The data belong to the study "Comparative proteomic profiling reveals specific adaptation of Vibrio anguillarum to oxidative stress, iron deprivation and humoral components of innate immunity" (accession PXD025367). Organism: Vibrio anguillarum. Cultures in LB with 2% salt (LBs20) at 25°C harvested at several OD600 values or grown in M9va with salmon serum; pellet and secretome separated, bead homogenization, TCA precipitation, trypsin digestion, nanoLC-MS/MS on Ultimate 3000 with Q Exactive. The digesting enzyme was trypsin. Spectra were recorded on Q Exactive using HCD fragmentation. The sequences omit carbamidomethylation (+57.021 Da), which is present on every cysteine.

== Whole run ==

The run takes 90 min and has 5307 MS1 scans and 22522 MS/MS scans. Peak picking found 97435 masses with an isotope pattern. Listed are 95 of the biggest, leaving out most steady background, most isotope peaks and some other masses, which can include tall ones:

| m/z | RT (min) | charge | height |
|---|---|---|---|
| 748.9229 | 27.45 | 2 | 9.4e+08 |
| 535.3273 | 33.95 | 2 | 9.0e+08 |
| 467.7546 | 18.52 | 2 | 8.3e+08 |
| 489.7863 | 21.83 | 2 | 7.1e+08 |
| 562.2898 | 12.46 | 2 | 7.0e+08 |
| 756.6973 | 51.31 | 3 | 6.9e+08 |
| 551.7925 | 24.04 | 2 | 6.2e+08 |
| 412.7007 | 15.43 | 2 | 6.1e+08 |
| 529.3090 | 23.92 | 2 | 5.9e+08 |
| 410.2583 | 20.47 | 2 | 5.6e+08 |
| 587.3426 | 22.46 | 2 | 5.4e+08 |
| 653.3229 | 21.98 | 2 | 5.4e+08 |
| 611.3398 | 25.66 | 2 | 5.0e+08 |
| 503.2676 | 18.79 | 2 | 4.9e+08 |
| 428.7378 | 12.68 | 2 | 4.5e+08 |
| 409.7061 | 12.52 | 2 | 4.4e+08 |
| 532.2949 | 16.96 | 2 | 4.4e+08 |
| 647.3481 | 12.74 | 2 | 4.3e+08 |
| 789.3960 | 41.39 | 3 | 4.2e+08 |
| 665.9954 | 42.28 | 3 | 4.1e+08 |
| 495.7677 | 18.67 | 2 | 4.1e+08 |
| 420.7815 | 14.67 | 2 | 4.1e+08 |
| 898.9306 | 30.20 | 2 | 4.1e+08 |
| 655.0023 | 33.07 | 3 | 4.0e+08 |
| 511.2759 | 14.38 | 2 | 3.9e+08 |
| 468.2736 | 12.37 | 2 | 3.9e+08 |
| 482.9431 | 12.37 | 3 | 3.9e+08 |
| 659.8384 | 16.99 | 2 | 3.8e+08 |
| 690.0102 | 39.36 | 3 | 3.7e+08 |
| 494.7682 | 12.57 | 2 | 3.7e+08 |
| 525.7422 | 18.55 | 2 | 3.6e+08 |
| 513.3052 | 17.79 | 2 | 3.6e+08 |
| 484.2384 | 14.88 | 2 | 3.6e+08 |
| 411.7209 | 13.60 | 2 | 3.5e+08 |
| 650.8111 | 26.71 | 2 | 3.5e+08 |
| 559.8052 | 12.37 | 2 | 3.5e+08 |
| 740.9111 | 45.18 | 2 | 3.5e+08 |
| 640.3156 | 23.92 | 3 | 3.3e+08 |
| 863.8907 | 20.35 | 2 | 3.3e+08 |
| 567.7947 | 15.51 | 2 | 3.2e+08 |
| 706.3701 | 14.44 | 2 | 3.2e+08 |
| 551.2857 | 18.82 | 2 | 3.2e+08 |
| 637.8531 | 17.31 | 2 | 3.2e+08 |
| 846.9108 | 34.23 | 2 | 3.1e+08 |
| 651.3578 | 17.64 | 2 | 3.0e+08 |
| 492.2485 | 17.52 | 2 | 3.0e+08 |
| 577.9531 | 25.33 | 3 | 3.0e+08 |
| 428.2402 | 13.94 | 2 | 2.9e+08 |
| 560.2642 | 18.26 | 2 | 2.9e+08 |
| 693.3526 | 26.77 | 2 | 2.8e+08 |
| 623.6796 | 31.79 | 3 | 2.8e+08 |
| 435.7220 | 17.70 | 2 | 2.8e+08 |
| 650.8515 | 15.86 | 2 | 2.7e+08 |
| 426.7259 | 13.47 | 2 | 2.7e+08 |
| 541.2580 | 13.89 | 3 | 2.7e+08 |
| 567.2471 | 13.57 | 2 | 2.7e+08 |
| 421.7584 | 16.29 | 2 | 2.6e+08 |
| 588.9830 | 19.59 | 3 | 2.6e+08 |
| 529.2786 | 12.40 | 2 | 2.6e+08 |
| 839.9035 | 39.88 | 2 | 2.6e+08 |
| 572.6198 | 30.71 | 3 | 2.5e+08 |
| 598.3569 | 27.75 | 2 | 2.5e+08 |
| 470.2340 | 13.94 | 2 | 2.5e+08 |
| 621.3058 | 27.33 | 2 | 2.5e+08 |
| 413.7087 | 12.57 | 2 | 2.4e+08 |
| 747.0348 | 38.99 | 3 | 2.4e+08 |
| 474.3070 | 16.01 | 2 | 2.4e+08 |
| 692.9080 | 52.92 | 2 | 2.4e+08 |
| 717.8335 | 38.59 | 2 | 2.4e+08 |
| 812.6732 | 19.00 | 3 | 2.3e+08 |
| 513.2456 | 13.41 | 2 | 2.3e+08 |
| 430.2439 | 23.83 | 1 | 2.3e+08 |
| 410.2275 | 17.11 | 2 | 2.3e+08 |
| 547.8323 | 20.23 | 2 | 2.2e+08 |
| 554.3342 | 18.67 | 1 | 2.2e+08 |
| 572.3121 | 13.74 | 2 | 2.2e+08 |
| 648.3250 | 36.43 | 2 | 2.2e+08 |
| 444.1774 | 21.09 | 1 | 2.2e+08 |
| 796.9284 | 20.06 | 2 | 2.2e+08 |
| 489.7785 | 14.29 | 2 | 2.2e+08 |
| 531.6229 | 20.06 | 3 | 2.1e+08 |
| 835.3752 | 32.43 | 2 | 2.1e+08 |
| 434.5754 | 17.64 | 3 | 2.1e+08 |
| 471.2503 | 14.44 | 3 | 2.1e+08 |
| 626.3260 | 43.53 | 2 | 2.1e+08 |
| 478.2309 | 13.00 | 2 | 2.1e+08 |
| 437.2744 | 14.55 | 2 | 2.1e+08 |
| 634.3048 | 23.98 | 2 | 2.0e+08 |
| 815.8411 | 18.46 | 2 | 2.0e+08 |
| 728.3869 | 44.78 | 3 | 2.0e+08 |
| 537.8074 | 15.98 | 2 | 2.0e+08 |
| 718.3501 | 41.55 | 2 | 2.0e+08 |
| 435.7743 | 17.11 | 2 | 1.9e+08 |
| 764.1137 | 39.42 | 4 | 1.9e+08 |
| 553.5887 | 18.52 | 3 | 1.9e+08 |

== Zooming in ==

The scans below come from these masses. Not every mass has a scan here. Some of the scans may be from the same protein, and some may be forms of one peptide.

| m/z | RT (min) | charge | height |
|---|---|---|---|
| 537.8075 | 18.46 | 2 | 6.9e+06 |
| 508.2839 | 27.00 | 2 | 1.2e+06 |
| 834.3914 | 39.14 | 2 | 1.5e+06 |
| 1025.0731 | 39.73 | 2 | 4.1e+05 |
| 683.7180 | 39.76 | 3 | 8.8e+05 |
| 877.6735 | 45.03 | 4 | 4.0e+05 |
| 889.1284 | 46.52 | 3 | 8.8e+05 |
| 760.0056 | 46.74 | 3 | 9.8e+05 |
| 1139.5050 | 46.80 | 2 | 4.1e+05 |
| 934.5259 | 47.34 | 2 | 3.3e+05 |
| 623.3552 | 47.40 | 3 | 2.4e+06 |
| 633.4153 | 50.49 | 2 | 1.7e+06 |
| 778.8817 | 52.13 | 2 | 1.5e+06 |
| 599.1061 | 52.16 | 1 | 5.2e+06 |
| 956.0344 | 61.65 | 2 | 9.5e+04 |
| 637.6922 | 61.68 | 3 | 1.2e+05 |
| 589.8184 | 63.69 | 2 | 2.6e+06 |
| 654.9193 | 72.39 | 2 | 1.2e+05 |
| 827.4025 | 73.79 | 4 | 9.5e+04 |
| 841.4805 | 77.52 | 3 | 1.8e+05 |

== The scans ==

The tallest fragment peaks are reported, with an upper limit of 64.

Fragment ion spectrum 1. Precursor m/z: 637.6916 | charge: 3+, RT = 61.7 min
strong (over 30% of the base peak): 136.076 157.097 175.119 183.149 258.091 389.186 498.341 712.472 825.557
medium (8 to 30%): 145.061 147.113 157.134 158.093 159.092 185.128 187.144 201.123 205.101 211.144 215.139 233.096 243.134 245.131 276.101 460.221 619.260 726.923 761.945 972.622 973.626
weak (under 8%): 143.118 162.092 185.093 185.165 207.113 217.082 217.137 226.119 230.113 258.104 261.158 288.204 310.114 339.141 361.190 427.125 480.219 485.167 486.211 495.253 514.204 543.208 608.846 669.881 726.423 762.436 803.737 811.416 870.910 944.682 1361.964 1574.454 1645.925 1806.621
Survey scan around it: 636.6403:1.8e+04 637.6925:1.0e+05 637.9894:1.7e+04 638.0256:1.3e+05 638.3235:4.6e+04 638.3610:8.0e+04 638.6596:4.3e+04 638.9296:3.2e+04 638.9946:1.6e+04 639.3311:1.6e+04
Annotation:
ion	m/z
b1	145.061
int(LA-28)	157.134
y1-17	158.093
y1	175.119
int(LP-28)	183.149
int(LA)	185.128
int(IT-28)	187.144
int(LP)	211.144
int(IT)	215.139
int(ML-28)	217.137
int(ML)	245.131
b2-18	258.091
int(FI)	261.158
b2	276.101
y2	288.204
int(GDH)	310.114
a3	361.190
b3	389.186
b4	460.221
y4	498.341
y12^2	669.881
y6	712.472
y13^2	726.423
y13^2 iso1	726.923
y14^2	761.945
y7	825.557
y8	972.622
Best candidate: [+43.0058]-TMLALGGDHFITLPILR
Confidence: 90%
From: Agmatinase (speB, A0A191W8A9)

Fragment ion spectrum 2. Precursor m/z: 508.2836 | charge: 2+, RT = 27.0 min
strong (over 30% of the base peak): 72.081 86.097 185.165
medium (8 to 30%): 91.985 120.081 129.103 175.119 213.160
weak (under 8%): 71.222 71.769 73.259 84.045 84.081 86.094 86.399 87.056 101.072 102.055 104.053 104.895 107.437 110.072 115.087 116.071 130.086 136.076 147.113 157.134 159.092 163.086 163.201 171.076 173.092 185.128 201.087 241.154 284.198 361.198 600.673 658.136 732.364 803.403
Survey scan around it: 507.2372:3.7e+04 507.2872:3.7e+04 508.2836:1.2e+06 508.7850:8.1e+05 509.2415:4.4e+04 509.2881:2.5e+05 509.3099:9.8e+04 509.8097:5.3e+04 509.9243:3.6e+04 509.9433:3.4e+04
Annotation:
ion	m/z
imm V	72.081
imm E-18	84.045
imm L/I	86.097
imm E	102.055
int(LA-28)	157.134
imm W	159.092
int(AE-28)	173.092
y1	175.119
int(LA)	185.128
a2	185.165
int(AE)	201.087
b2	213.160
b3	284.198
y2	361.198
y5	732.364
y6	803.403
Best candidate: VLAEELWR
Confidence: 85%
Alternatives: something else (confidence 15%)
From: Uncharacterized protein (PL14_14720, A0ABD4QXR4)

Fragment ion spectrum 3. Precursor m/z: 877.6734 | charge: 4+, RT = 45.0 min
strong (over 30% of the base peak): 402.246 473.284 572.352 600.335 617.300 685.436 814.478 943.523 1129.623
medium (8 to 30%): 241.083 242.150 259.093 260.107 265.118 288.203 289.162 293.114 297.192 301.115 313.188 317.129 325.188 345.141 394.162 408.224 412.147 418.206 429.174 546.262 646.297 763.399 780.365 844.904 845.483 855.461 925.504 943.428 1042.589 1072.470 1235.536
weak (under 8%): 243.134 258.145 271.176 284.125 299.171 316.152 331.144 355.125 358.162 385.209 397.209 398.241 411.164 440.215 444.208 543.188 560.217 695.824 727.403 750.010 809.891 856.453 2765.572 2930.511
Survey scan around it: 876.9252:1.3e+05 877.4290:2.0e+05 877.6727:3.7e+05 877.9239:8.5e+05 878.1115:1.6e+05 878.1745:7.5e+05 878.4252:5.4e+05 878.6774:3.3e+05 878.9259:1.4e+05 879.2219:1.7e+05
Annotation:
ion	m/z
int(EE-18)	241.083
int(EI)	243.134
int(EE)	259.093
int(MQ)	260.107
int(EY-28)	265.118
y2-17	271.176
y2	288.203
int(EY)	293.114
int(INA)	299.171
int(AND)	301.115
int(SVE)	316.152
int(NAM)	317.129
int(AMQ)	331.144
int(VEE)	358.162
b3	394.162
int(VINA)	398.241
y3	402.246
int(GFNV)	418.206
int(QAND)	429.174
y4	473.284
y5	572.352
b11^2	646.297
y6	685.436
b12^2	695.824
b20^3	750.010
y7	814.478
b15^2	844.904
y8-18	925.504
y8	943.523
y9	1042.589
y10	1129.623
Best candidate: TEYKQEGHGFNVINAMQANDMSVEEIVANIR
Confidence: 90%
From: Agmatinase (speB, A0A191W8A9)

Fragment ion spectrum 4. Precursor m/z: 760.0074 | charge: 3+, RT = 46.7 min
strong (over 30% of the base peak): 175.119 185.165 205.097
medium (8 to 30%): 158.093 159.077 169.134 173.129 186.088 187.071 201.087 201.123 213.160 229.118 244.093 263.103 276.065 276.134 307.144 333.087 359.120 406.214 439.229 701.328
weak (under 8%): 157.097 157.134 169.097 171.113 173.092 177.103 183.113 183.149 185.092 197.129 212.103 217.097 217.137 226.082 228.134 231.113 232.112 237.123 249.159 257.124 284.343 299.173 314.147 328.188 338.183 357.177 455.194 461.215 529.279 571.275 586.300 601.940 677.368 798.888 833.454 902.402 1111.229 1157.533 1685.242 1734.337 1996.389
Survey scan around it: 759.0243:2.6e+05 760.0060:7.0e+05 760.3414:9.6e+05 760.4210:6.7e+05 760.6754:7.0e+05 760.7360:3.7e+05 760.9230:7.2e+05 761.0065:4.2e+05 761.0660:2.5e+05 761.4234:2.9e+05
Annotation:
ion	m/z
y1-17	158.093
y1	175.119
a2	185.165
b2	213.160
int(DAG)	244.093
b3	328.188
int(DCG)	333.087
y2	338.183
int(IDAG)	357.177
int(DAGD)	359.120
y3	439.229
b6	571.275
y4	586.300
y5	701.328
Best candidate: VIDAGDLVFDCGDAEDFTYR
Confidence: 90%
From: Agmatinase (speB, A0A191W8A9)
Probably co-isolated: FGANAILGVSLAVCK, 2+, precursor 760.42. Ions: b2 205.097, b3 276.134, y2 307.144, y3 406.214, b5 461.215, y6 677.368, y8 833.454

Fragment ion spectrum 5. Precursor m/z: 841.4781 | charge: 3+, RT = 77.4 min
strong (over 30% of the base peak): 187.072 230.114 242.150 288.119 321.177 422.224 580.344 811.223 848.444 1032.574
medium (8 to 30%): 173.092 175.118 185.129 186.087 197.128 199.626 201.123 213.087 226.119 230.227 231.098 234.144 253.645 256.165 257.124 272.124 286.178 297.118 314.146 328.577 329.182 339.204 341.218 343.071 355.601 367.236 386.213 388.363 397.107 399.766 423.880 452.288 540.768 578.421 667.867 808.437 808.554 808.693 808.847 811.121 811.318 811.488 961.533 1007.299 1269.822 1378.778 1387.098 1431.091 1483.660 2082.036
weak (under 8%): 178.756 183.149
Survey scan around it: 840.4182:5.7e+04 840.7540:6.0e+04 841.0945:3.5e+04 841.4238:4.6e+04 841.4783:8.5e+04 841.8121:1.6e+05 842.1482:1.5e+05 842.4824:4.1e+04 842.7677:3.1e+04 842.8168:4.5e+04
Annotation:
ion	m/z
int(PAG)	226.119
y2	234.144
b3	242.150
int(AIA)	256.165
int(TGE)	288.119
int(GQQ)	314.146
y3	321.177
b4	339.204
int(LQV)	341.218
y4	422.224
int(PAGLL)	452.288
b7	580.344
y8	848.444
y9	961.533
y10	1032.574
Best candidate: AGLPAGLLQVVTGEAIAIGQQLTSSK
Confidence: 90%
From: NAD-dependent succinate-semialdehyde dehydrogenase (DYL72_01445, A0A289GCT7)

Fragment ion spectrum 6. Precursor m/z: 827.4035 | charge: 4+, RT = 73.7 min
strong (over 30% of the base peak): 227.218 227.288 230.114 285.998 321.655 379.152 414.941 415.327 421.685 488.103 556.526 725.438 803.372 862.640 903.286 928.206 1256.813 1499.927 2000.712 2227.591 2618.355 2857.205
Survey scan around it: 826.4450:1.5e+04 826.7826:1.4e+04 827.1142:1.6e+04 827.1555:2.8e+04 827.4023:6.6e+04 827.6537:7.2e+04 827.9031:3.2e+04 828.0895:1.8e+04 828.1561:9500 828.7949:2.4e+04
Annotation: -
Best candidate: none found

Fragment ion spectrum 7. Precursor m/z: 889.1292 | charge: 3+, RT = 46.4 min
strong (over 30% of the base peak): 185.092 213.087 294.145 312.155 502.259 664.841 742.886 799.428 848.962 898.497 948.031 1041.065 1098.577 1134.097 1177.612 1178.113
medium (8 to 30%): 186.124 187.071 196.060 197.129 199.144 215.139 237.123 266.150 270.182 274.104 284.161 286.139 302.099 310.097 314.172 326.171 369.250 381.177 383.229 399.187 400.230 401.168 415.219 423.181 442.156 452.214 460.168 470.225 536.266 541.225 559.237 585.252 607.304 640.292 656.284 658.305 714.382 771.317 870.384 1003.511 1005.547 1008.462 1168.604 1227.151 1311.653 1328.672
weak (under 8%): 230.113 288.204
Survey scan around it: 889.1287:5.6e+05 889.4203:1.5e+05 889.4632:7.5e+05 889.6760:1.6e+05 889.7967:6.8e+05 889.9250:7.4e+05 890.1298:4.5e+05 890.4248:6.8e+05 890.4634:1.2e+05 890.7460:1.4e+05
Annotation:
ion	m/z
a2	185.092
int(AD)	187.071
int(PV)	197.129
int(VV)	199.144
b2	213.087
int(VLG)	270.182
int(SAD)	274.104
a3	284.161
int(ADV)	286.139
b3-18	294.145
int(DAD)	302.099
b3	312.155
int(DVV)	314.172
int(PLD)	326.171
int(VVLG)	369.250
b4-18	381.177
b4	399.187
y4	400.230
int(DADV)	401.168
b5-18	452.214
b5	470.225
y10^2	502.259
b6	585.252
y12-18^2	607.304
b7	656.284
y13^2	664.841
y14^2	714.382
y15^2	742.886
b8	771.317
y16^2	799.428
y17^2	848.962
b9	870.384
y18^2	898.497
y19^2	948.031
y10	1003.511
y20^2	1005.547
y21^2	1041.065
y22^2	1098.577
y23^2	1134.097
y24-18^2	1168.604
y24^2	1177.612
y24^2 iso1	1178.113
y25^2	1227.151
y13-17	1311.653
y13	1328.672
Best candidate: DPVSADADVVVLGVPLDMATSGRPGAR
Confidence: 99%
From: Agmatinase (speB, A0A191W8A9)

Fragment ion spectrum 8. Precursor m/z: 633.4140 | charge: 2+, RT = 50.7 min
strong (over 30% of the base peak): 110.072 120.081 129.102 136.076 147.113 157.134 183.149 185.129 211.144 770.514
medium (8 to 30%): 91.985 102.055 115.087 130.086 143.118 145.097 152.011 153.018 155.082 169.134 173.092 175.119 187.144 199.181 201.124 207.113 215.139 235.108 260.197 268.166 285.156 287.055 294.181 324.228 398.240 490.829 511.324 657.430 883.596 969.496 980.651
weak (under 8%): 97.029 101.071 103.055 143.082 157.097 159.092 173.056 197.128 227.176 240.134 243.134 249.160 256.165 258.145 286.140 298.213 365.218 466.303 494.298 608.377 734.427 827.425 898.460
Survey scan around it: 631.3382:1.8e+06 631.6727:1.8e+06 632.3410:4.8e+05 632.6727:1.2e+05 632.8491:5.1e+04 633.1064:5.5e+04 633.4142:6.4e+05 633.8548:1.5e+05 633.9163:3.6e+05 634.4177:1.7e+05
Annotation:
ion	m/z
y1-18	129.102
y1-17	130.086
a2	145.097
y1	147.113
b2-18	155.082
b2	173.092
y2	260.197
b3-18	268.166
int(LGN)	285.156
int(LPI)	324.228
b4-18	365.218
int(ILGN)	398.240
y9^2	490.829
int(PILGNL)	608.377
y6	657.430
y7	770.514
y8	883.596
y9	980.651
Best candidate: ATLPILGNLLLK
Confidence: 99%
From: Beta sliding clamp (EAY07_10205, A0AAW4AZ89)
Probably co-isolated: ALLAAFNFPFR, 2+, precursor 633.86. Ions: y1 175.119, b2 185.129, b3 298.213, y6 827.425, y7 898.460, y8 969.496

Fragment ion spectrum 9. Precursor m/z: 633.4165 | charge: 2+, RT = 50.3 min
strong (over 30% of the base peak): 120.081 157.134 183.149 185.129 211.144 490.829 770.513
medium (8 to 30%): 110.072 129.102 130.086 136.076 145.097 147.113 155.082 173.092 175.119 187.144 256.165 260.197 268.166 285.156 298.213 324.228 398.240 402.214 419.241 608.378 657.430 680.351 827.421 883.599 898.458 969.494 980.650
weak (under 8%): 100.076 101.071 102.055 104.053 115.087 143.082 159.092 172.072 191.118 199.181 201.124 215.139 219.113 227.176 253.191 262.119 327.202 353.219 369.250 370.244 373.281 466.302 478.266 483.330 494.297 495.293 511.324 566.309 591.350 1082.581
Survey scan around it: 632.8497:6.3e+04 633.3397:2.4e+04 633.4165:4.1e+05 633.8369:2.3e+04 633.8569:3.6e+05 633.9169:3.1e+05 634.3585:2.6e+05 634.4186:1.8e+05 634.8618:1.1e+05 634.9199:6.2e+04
Same precursor as scan 8 and at about the same time. Recurring here: that scan's b2, y1, y2, y6, y7, y8, y9 and y9^2.
Annotation:
ion	m/z
y1-18	129.102
y1-17	130.086
a2	145.097
y1	147.113
b2-18	155.082
b2	173.092
y2	260.197
b3-18	268.166
int(LGN)	285.156
int(LPI)	324.228
y3	373.281
int(ILGN)	398.240
y9^2	490.829
int(PILGN)	495.293
int(PILGNL)	608.378
y6	657.430
y7	770.513
y8	883.599
y9	980.650
Best candidate: ATLPILGNLLLK
Confidence: 99%
From: Beta sliding clamp (EAY07_10205, A0AAW4AZ89)
Probably co-isolated: ALLAAFNFPFR, 2+, precursor 633.86. Ions: y1 175.119, b2 185.129, b3 298.213, b4 369.250, y3 419.241, y4 566.309, y5 680.351, y6 827.421, y7 898.458, y8 969.494, y9 1082.581

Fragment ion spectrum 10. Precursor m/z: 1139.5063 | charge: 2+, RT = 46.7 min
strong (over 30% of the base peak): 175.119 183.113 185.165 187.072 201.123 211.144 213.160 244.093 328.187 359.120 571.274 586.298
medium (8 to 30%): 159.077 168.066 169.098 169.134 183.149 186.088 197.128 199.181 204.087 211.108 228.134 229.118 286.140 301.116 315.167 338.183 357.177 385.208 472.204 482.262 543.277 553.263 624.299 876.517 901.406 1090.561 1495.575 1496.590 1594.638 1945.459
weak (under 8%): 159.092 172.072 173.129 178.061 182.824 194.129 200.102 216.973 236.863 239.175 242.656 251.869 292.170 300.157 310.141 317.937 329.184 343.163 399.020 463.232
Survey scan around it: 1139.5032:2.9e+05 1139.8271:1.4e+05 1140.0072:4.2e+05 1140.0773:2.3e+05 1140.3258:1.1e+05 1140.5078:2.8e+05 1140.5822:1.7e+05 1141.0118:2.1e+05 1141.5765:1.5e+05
Same neutral mass as scan 4, at another charge and at about the same time. Shared peaks include that scan's b2, b3, b6, y1, y2 and y4.
Annotation:
ion	m/z
y1	175.119
a2	185.165
b2	213.160
int(DAG)	244.093
int(GDL)	286.140
int(IDA)	300.157
b3	328.187
y2	338.183
int(IDAG)	357.177
int(DAGD)	359.120
int(GDLV)	385.208
a6	543.277
b6-18	553.263
b6	571.274
y4	586.298
y7	901.406
y12	1495.575
y12 iso1	1496.590
y13	1594.638
Best candidate: VIDAGDLVFDCGDAEDFTYR
Confidence: 90%
From: Agmatinase (speB, A0A191W8A9)

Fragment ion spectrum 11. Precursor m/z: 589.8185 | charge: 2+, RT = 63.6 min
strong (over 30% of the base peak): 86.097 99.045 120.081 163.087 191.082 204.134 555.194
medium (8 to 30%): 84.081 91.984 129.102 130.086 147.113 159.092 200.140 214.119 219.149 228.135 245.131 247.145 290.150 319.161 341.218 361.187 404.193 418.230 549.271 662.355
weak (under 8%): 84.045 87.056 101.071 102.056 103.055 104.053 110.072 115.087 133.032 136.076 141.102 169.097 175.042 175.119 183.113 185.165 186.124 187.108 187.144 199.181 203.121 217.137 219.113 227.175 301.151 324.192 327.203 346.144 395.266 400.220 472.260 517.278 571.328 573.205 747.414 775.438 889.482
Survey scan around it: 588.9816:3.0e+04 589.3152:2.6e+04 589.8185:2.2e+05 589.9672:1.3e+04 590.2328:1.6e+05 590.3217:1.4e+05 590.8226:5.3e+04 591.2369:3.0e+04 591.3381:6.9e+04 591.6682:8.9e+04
Annotation: -
Best candidate: no peptide assigned

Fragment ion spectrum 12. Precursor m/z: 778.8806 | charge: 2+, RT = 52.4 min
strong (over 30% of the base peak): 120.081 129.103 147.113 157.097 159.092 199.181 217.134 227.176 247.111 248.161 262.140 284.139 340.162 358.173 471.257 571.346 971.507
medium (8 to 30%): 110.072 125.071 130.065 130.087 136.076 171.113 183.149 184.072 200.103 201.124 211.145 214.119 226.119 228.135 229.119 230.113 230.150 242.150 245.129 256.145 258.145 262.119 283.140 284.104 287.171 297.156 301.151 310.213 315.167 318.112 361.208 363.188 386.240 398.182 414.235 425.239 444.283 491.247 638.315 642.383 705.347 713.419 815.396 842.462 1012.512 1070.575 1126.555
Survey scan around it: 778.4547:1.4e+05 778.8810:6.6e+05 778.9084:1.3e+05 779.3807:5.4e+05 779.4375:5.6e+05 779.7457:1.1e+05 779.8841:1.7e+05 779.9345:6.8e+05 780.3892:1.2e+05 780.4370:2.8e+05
Annotation:
ion	m/z
imm F	120.081
y1-18	129.103
y1-17	130.087
y1	147.113
imm W	159.092
a2	217.134
y2-18	230.150
b2	245.129
y2	248.161
y3	363.188
int(PWN)	398.182
y4	491.247
y5	638.315
y11^2	705.347
y8	1012.512
y9	1126.555
Best candidate: FPWNFNLFQDTK
Confidence: 99%
From: Agmatinase (speB, A0A191W8A9)

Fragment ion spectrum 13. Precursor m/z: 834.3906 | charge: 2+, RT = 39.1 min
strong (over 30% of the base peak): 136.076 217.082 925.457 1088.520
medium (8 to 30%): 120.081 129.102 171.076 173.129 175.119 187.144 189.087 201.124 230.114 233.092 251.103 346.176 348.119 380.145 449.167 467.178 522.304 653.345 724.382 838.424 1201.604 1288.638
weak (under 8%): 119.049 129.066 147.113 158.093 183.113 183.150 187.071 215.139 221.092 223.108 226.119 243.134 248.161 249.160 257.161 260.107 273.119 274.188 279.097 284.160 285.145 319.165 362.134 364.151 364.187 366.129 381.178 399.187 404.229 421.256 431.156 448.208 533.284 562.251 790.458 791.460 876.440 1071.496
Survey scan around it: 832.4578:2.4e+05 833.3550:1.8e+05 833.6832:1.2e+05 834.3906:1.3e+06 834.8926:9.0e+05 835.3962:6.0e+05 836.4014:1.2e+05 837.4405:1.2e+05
Annotation:
ion	m/z
imm F	120.081
imm Y	136.076
y1-17	158.093
int(SL-28)	173.129
y1	175.119
int(SL-18)	183.113
a2	189.087
int(SL)	201.124
b2	217.082
int(YS-28)	223.108
int(YS-18)	233.092
int(YS)	251.103
y2-17	257.161
int(SNA)	273.119
y2	274.188
int(DY)	279.097
int(YSL-18)	346.176
int(DYS-18)	348.119
b3-18	362.134
int(YSL)	364.187
int(DYS)	366.129
b3	380.145
y3-17	404.229
y3	421.256
b4-18	449.167
b4	467.178
y4	522.304
b5-18	562.251
y5	653.345
y6	724.382
y7	838.424
y8	925.457
y9-17	1071.496
y9	1088.520
y10	1201.604
y11	1288.638
Best candidate: TDYSLYSNAMTFVR
Confidence: 99%
From: Agmatinase (speB, A0A191W8A9)

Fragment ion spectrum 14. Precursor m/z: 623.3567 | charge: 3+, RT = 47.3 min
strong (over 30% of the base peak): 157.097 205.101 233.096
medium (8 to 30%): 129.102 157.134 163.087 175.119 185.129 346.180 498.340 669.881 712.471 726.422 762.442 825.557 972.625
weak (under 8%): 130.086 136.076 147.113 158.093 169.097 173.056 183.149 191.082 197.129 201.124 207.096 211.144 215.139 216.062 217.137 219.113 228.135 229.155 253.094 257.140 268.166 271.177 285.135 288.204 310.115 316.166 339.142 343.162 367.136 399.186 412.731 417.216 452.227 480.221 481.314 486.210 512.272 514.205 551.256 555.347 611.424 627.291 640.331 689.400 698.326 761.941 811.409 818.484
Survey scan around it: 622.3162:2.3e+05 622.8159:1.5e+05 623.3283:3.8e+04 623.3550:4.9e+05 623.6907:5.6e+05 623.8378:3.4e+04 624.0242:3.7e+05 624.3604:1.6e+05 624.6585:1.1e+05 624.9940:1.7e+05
Relative to scan 1, the neutral mass is about 43.00 Da lighter. Shared peaks include scan 1's y2, y4, y6, y7, y8, y12^2, y13^2 and y14^2. Moved by the same mass: scan 1's b2 to 233.096, b3 to 346.180, b4 to 417.216.
Annotation:
ion	m/z
int(LA-28)	157.134
y1-17	158.093
int(GD)	173.056
y1	175.119
int(LP-28)	183.149
int(LA)	185.129
int(IT-18)	197.129
a2	205.101
int(LP)	211.144
int(IT)	215.139
int(LGG)	228.135
b2	233.096
int(DH)	253.094
int(HF-28)	257.140
y2-17	271.177
int(HF)	285.135
y2	288.204
int(GDH)	310.115
int(LGGD)	343.162
b3	346.180
int(GGDH)	367.136
b4	417.216
y4-17	481.314
y4	498.340
y9^2	555.347
y5	611.424
y12^2	669.881
y6	712.471
y13^2	726.422
y14^2	761.941
y14^2 iso1	762.442
y15^2	818.484
y7	825.557
y8	972.625
Best candidate: TMLALGGDHFITLPILR
Confidence: 99%
From: Agmatinase (speB, A0A191W8A9)

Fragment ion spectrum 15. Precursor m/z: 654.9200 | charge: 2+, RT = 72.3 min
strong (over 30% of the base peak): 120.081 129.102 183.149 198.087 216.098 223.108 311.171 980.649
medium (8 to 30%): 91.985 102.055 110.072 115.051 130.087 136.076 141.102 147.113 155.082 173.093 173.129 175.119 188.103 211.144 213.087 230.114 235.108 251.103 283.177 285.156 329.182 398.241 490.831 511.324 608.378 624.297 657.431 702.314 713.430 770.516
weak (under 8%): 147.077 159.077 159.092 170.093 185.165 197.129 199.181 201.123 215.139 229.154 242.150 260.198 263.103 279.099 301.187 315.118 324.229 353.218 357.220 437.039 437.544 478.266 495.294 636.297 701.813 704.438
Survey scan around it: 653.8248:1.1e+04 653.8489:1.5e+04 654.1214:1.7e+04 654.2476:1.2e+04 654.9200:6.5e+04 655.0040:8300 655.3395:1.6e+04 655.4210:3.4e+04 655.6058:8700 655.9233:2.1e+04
Compared with scan 9, this peptide measures about 43.01 Da heavier. The peaks in common include scan 9's y1, y2, y6, y7, y9 and y9^2. Shifted by that mass: that scan's b2 to 216.098.
Annotation:
ion	m/z
b1	115.051
y1-18	129.102
y1-17	130.087
y1	147.113
a2	188.103
b2-18	198.087
b2	216.098
y2	260.198
int(LGN)	285.156
a3	301.187
b3-18	311.171
int(LPI)	324.229
b3	329.182
int(ILGN)	398.241
y9^2	490.831
int(PILGN)	495.294
int(PILGNL)	608.378
y6	657.431
y7	770.516
y9	980.649
Best candidate: [+43.0058]-ATLPILGNLLLK
Confidence: 85%
Alternatives: something else (confidence 15%)
From: Beta sliding clamp (EAY07_10205, A0AAW4AZ89)

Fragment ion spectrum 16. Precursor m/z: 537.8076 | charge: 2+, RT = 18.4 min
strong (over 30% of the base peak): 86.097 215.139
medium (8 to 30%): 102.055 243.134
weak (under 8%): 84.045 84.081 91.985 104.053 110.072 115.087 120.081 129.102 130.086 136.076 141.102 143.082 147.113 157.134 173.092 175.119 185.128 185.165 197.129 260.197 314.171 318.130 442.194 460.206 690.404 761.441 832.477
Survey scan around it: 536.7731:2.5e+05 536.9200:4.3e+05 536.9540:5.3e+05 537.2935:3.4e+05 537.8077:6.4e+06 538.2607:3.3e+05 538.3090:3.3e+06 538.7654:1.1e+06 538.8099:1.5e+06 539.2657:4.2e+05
Annotation:
ion	m/z
imm E-18	84.045
imm K-17	84.081
imm L/I	86.097
imm E	102.055
int(AA-28)	115.087
y1-18	129.102
y1-17	130.086
int(AA)	143.082
y1	147.113
int(AT)	173.092
a2	215.139
b2	243.134
y2	260.197
b3	314.171
int(TSE)	318.130
y6	690.404
y7	761.441
y8	832.477
Best candidate: LEAATSEILK
Confidence: 99%
From: Agmatinase (speB, A0A191W8A9)

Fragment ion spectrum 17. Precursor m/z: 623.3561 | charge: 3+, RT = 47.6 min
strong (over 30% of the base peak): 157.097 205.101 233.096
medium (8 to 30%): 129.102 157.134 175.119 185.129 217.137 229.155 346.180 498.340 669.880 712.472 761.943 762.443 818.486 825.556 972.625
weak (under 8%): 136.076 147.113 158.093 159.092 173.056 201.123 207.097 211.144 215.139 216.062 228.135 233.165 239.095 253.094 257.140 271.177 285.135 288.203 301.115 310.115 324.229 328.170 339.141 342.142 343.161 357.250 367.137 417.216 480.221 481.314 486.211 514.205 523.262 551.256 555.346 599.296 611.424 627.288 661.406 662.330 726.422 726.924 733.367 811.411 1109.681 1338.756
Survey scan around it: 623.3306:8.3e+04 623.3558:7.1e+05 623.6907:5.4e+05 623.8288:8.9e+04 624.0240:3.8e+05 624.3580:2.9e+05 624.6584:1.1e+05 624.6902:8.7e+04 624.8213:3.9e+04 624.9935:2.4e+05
The same precursor as scan 14 and at about the same time. The peaks in common include that scan's y6, y7, y8, y9^2, y12^2, y13^2, y14^2 and y15^2.
Annotation:
ion	m/z
int(LA-28)	157.134
y1-17	158.093
int(GD)	173.056
y1	175.119
int(LA)	185.129
a2	205.101
int(LP)	211.144
int(IT)	215.139
int(LGG)	228.135
b2	233.096
int(DH)	253.094
int(HF-28)	257.140
y2-17	271.177
int(HF)	285.135
y2	288.203
int(GDH)	310.115
int(LPI)	324.229
b3-18	328.170
int(LGGD)	343.161
b3	346.180
int(GGDH)	367.137
b4	417.216
y4-17	481.314
y4	498.340
y9^2	555.346
y5	611.424
y12^2	669.880
y6	712.472
y13^2	726.422
y13^2 iso1	726.924
y14^2	761.943
y14^2 iso1	762.443
y15^2	818.486
y7	825.556
y8	972.625
y9	1109.681
y12	1338.756
Best candidate: TMLALGGDHFITLPILR
Confidence: 99%
From: Agmatinase (speB, A0A191W8A9)

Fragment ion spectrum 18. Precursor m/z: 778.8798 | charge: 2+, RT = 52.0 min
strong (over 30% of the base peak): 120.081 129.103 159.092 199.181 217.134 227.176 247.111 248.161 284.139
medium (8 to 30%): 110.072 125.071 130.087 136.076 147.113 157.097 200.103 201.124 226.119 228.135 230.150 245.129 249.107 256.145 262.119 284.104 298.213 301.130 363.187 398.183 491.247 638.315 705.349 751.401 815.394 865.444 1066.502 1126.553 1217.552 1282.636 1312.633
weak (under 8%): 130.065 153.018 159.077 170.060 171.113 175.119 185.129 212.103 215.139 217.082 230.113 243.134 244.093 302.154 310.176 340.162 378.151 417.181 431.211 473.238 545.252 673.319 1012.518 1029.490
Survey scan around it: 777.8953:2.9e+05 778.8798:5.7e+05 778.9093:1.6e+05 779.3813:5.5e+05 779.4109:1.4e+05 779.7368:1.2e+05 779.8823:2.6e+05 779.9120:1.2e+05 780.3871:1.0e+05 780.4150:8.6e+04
Same precursor as scan 12 and at about the same time. Shared peaks include that scan's y1, y2, y3, y4, y5, y8, y9 and y11^2.
Annotation:
ion	m/z
imm F	120.081
y1-18	129.103
y1-17	130.087
y1	147.113
imm W	159.092
a2	217.134
y2-18	230.150
b2	245.129
y2	248.161
y3	363.187
int(PWN)	398.183
b3	431.211
y4-18	473.238
y4	491.247
b4	545.252
y5	638.315
y11^2	705.349
y6	751.401
y7	865.444
y8	1012.518
y9	1126.553
y10	1312.633
Best candidate: FPWNFNLFQDTK
Confidence: 99%
From: Agmatinase (speB, A0A191W8A9)
Probably co-isolated: IIIGMDVAASEFYK, 2+, precursor 778.91. Ions: b2 227.176, y2 310.176, y5 673.319, y7 815.394, y9 1029.490, y11 1217.552

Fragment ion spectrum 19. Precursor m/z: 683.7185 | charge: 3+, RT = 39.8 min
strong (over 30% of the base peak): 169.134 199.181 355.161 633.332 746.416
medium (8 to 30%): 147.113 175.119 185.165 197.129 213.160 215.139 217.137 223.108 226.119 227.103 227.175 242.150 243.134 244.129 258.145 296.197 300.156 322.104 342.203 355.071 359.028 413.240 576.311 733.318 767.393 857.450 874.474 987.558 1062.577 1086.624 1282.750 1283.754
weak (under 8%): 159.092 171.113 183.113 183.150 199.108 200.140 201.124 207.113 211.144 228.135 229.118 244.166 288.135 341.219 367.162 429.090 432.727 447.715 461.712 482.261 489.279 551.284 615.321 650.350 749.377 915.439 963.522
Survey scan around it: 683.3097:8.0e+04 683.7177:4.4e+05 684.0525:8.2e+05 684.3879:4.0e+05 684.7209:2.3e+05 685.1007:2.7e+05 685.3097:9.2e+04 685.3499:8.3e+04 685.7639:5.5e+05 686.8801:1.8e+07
Annotation:
ion	m/z
int(PV-28)	169.134
int(IG)	171.113
y1	175.119
int(VL-28)	185.165
int(PV)	197.129
int(PE-28)	199.108
a2	199.181
int(NL-28)	200.140
int(LD-28)	201.124
int(VL)	213.160
int(QP)	226.119
int(PE)	227.103
b2	227.175
int(NL)	228.135
int(LD)	229.118
int(LQ)	242.150
int(IGS)	258.145
int(PVV)	296.197
int(LDA)	300.156
int(VLQ)	341.219
b3	342.203
int(PEQ)	355.161
b4	413.240
y4	489.279
int(PEQPV)	551.284
y5	576.311
y6-18	615.321
y6	633.332
int(PEQPVV)	650.350
y7	746.416
b7-18	749.377
b7	767.393
y8-17	857.450
y8	874.474
b9	963.522
y9	987.558
b10	1062.577
y10	1086.624
y12	1282.750
y12 iso1	1283.754
Best candidate: LLDAPEQPVVLQIGSSNLR
Confidence: 99%
From: Beta sliding clamp (EAY07_10205, A0AAW4AZ89)

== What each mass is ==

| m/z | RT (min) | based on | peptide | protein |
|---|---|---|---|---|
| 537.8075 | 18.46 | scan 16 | LEAATSEILK | speB |
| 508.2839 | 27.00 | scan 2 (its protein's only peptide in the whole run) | VLAEELWR | Uncharacterized protein (A0ABD4QXR4) (rests on one peptide) |
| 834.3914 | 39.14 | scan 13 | TDYSLYSNAMTFVR | speB |
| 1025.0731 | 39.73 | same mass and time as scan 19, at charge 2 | LLDAPEQPVVLQIGSSNLR | Beta sliding clamp (A0AAW4AZ89) |
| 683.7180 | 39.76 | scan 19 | LLDAPEQPVVLQIGSSNLR | Beta sliding clamp (A0AAW4AZ89) |
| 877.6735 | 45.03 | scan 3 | TEYKQEGHGFNVINAMQANDMSVEEIVANIR | speB |
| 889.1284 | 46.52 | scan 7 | DPVSADADVVVLGVPLDMATSGRPGAR | speB |
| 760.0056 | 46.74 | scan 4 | VIDAGDLVFDCGDAEDFTYR | speB |
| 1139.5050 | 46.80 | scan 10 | VIDAGDLVFDCGDAEDFTYR | speB |
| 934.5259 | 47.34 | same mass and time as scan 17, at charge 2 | TMLALGGDHFITLPILR | speB |
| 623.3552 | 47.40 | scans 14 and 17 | TMLALGGDHFITLPILR | speB |
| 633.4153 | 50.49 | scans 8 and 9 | ATLPILGNLLLK | Beta sliding clamp (A0AAW4AZ89) |
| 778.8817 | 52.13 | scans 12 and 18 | FPWNFNLFQDTK | speB |
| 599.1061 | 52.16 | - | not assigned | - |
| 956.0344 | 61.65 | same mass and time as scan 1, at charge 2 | [+43.0058]-TMLALGGDHFITLPILR | speB |
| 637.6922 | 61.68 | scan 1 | [+43.0058]-TMLALGGDHFITLPILR | speB |
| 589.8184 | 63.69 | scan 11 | not assigned | - |
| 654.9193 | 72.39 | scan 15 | [+43.0058]-ATLPILGNLLLK | Beta sliding clamp (A0AAW4AZ89) |
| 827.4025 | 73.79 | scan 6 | not assigned | - |
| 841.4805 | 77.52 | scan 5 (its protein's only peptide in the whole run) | AGLPAGLLQVVTGEAIAIGQQLTSSK | NAD-dependent succinate-semialdehyde dehydrogenase (A0A289GCT7) (rests on one peptide) |

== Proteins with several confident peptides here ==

- Scans 1, 3, 4, 7, 10, 12, 13, 14, 16, 17 and 18: 7 peptides of Agmatinase (speB, A0A191W8A9). These scans cover residues 8-21, 27-53, 73-114, 118-134 and 188-218 of its 309 residues.
- Scans 8, 9, 15 and 19: 2 peptides of Beta sliding clamp (EAY07_10205, A0AAW4AZ89). These scans cover residues 25-36 and 206-224 of its 366 residues.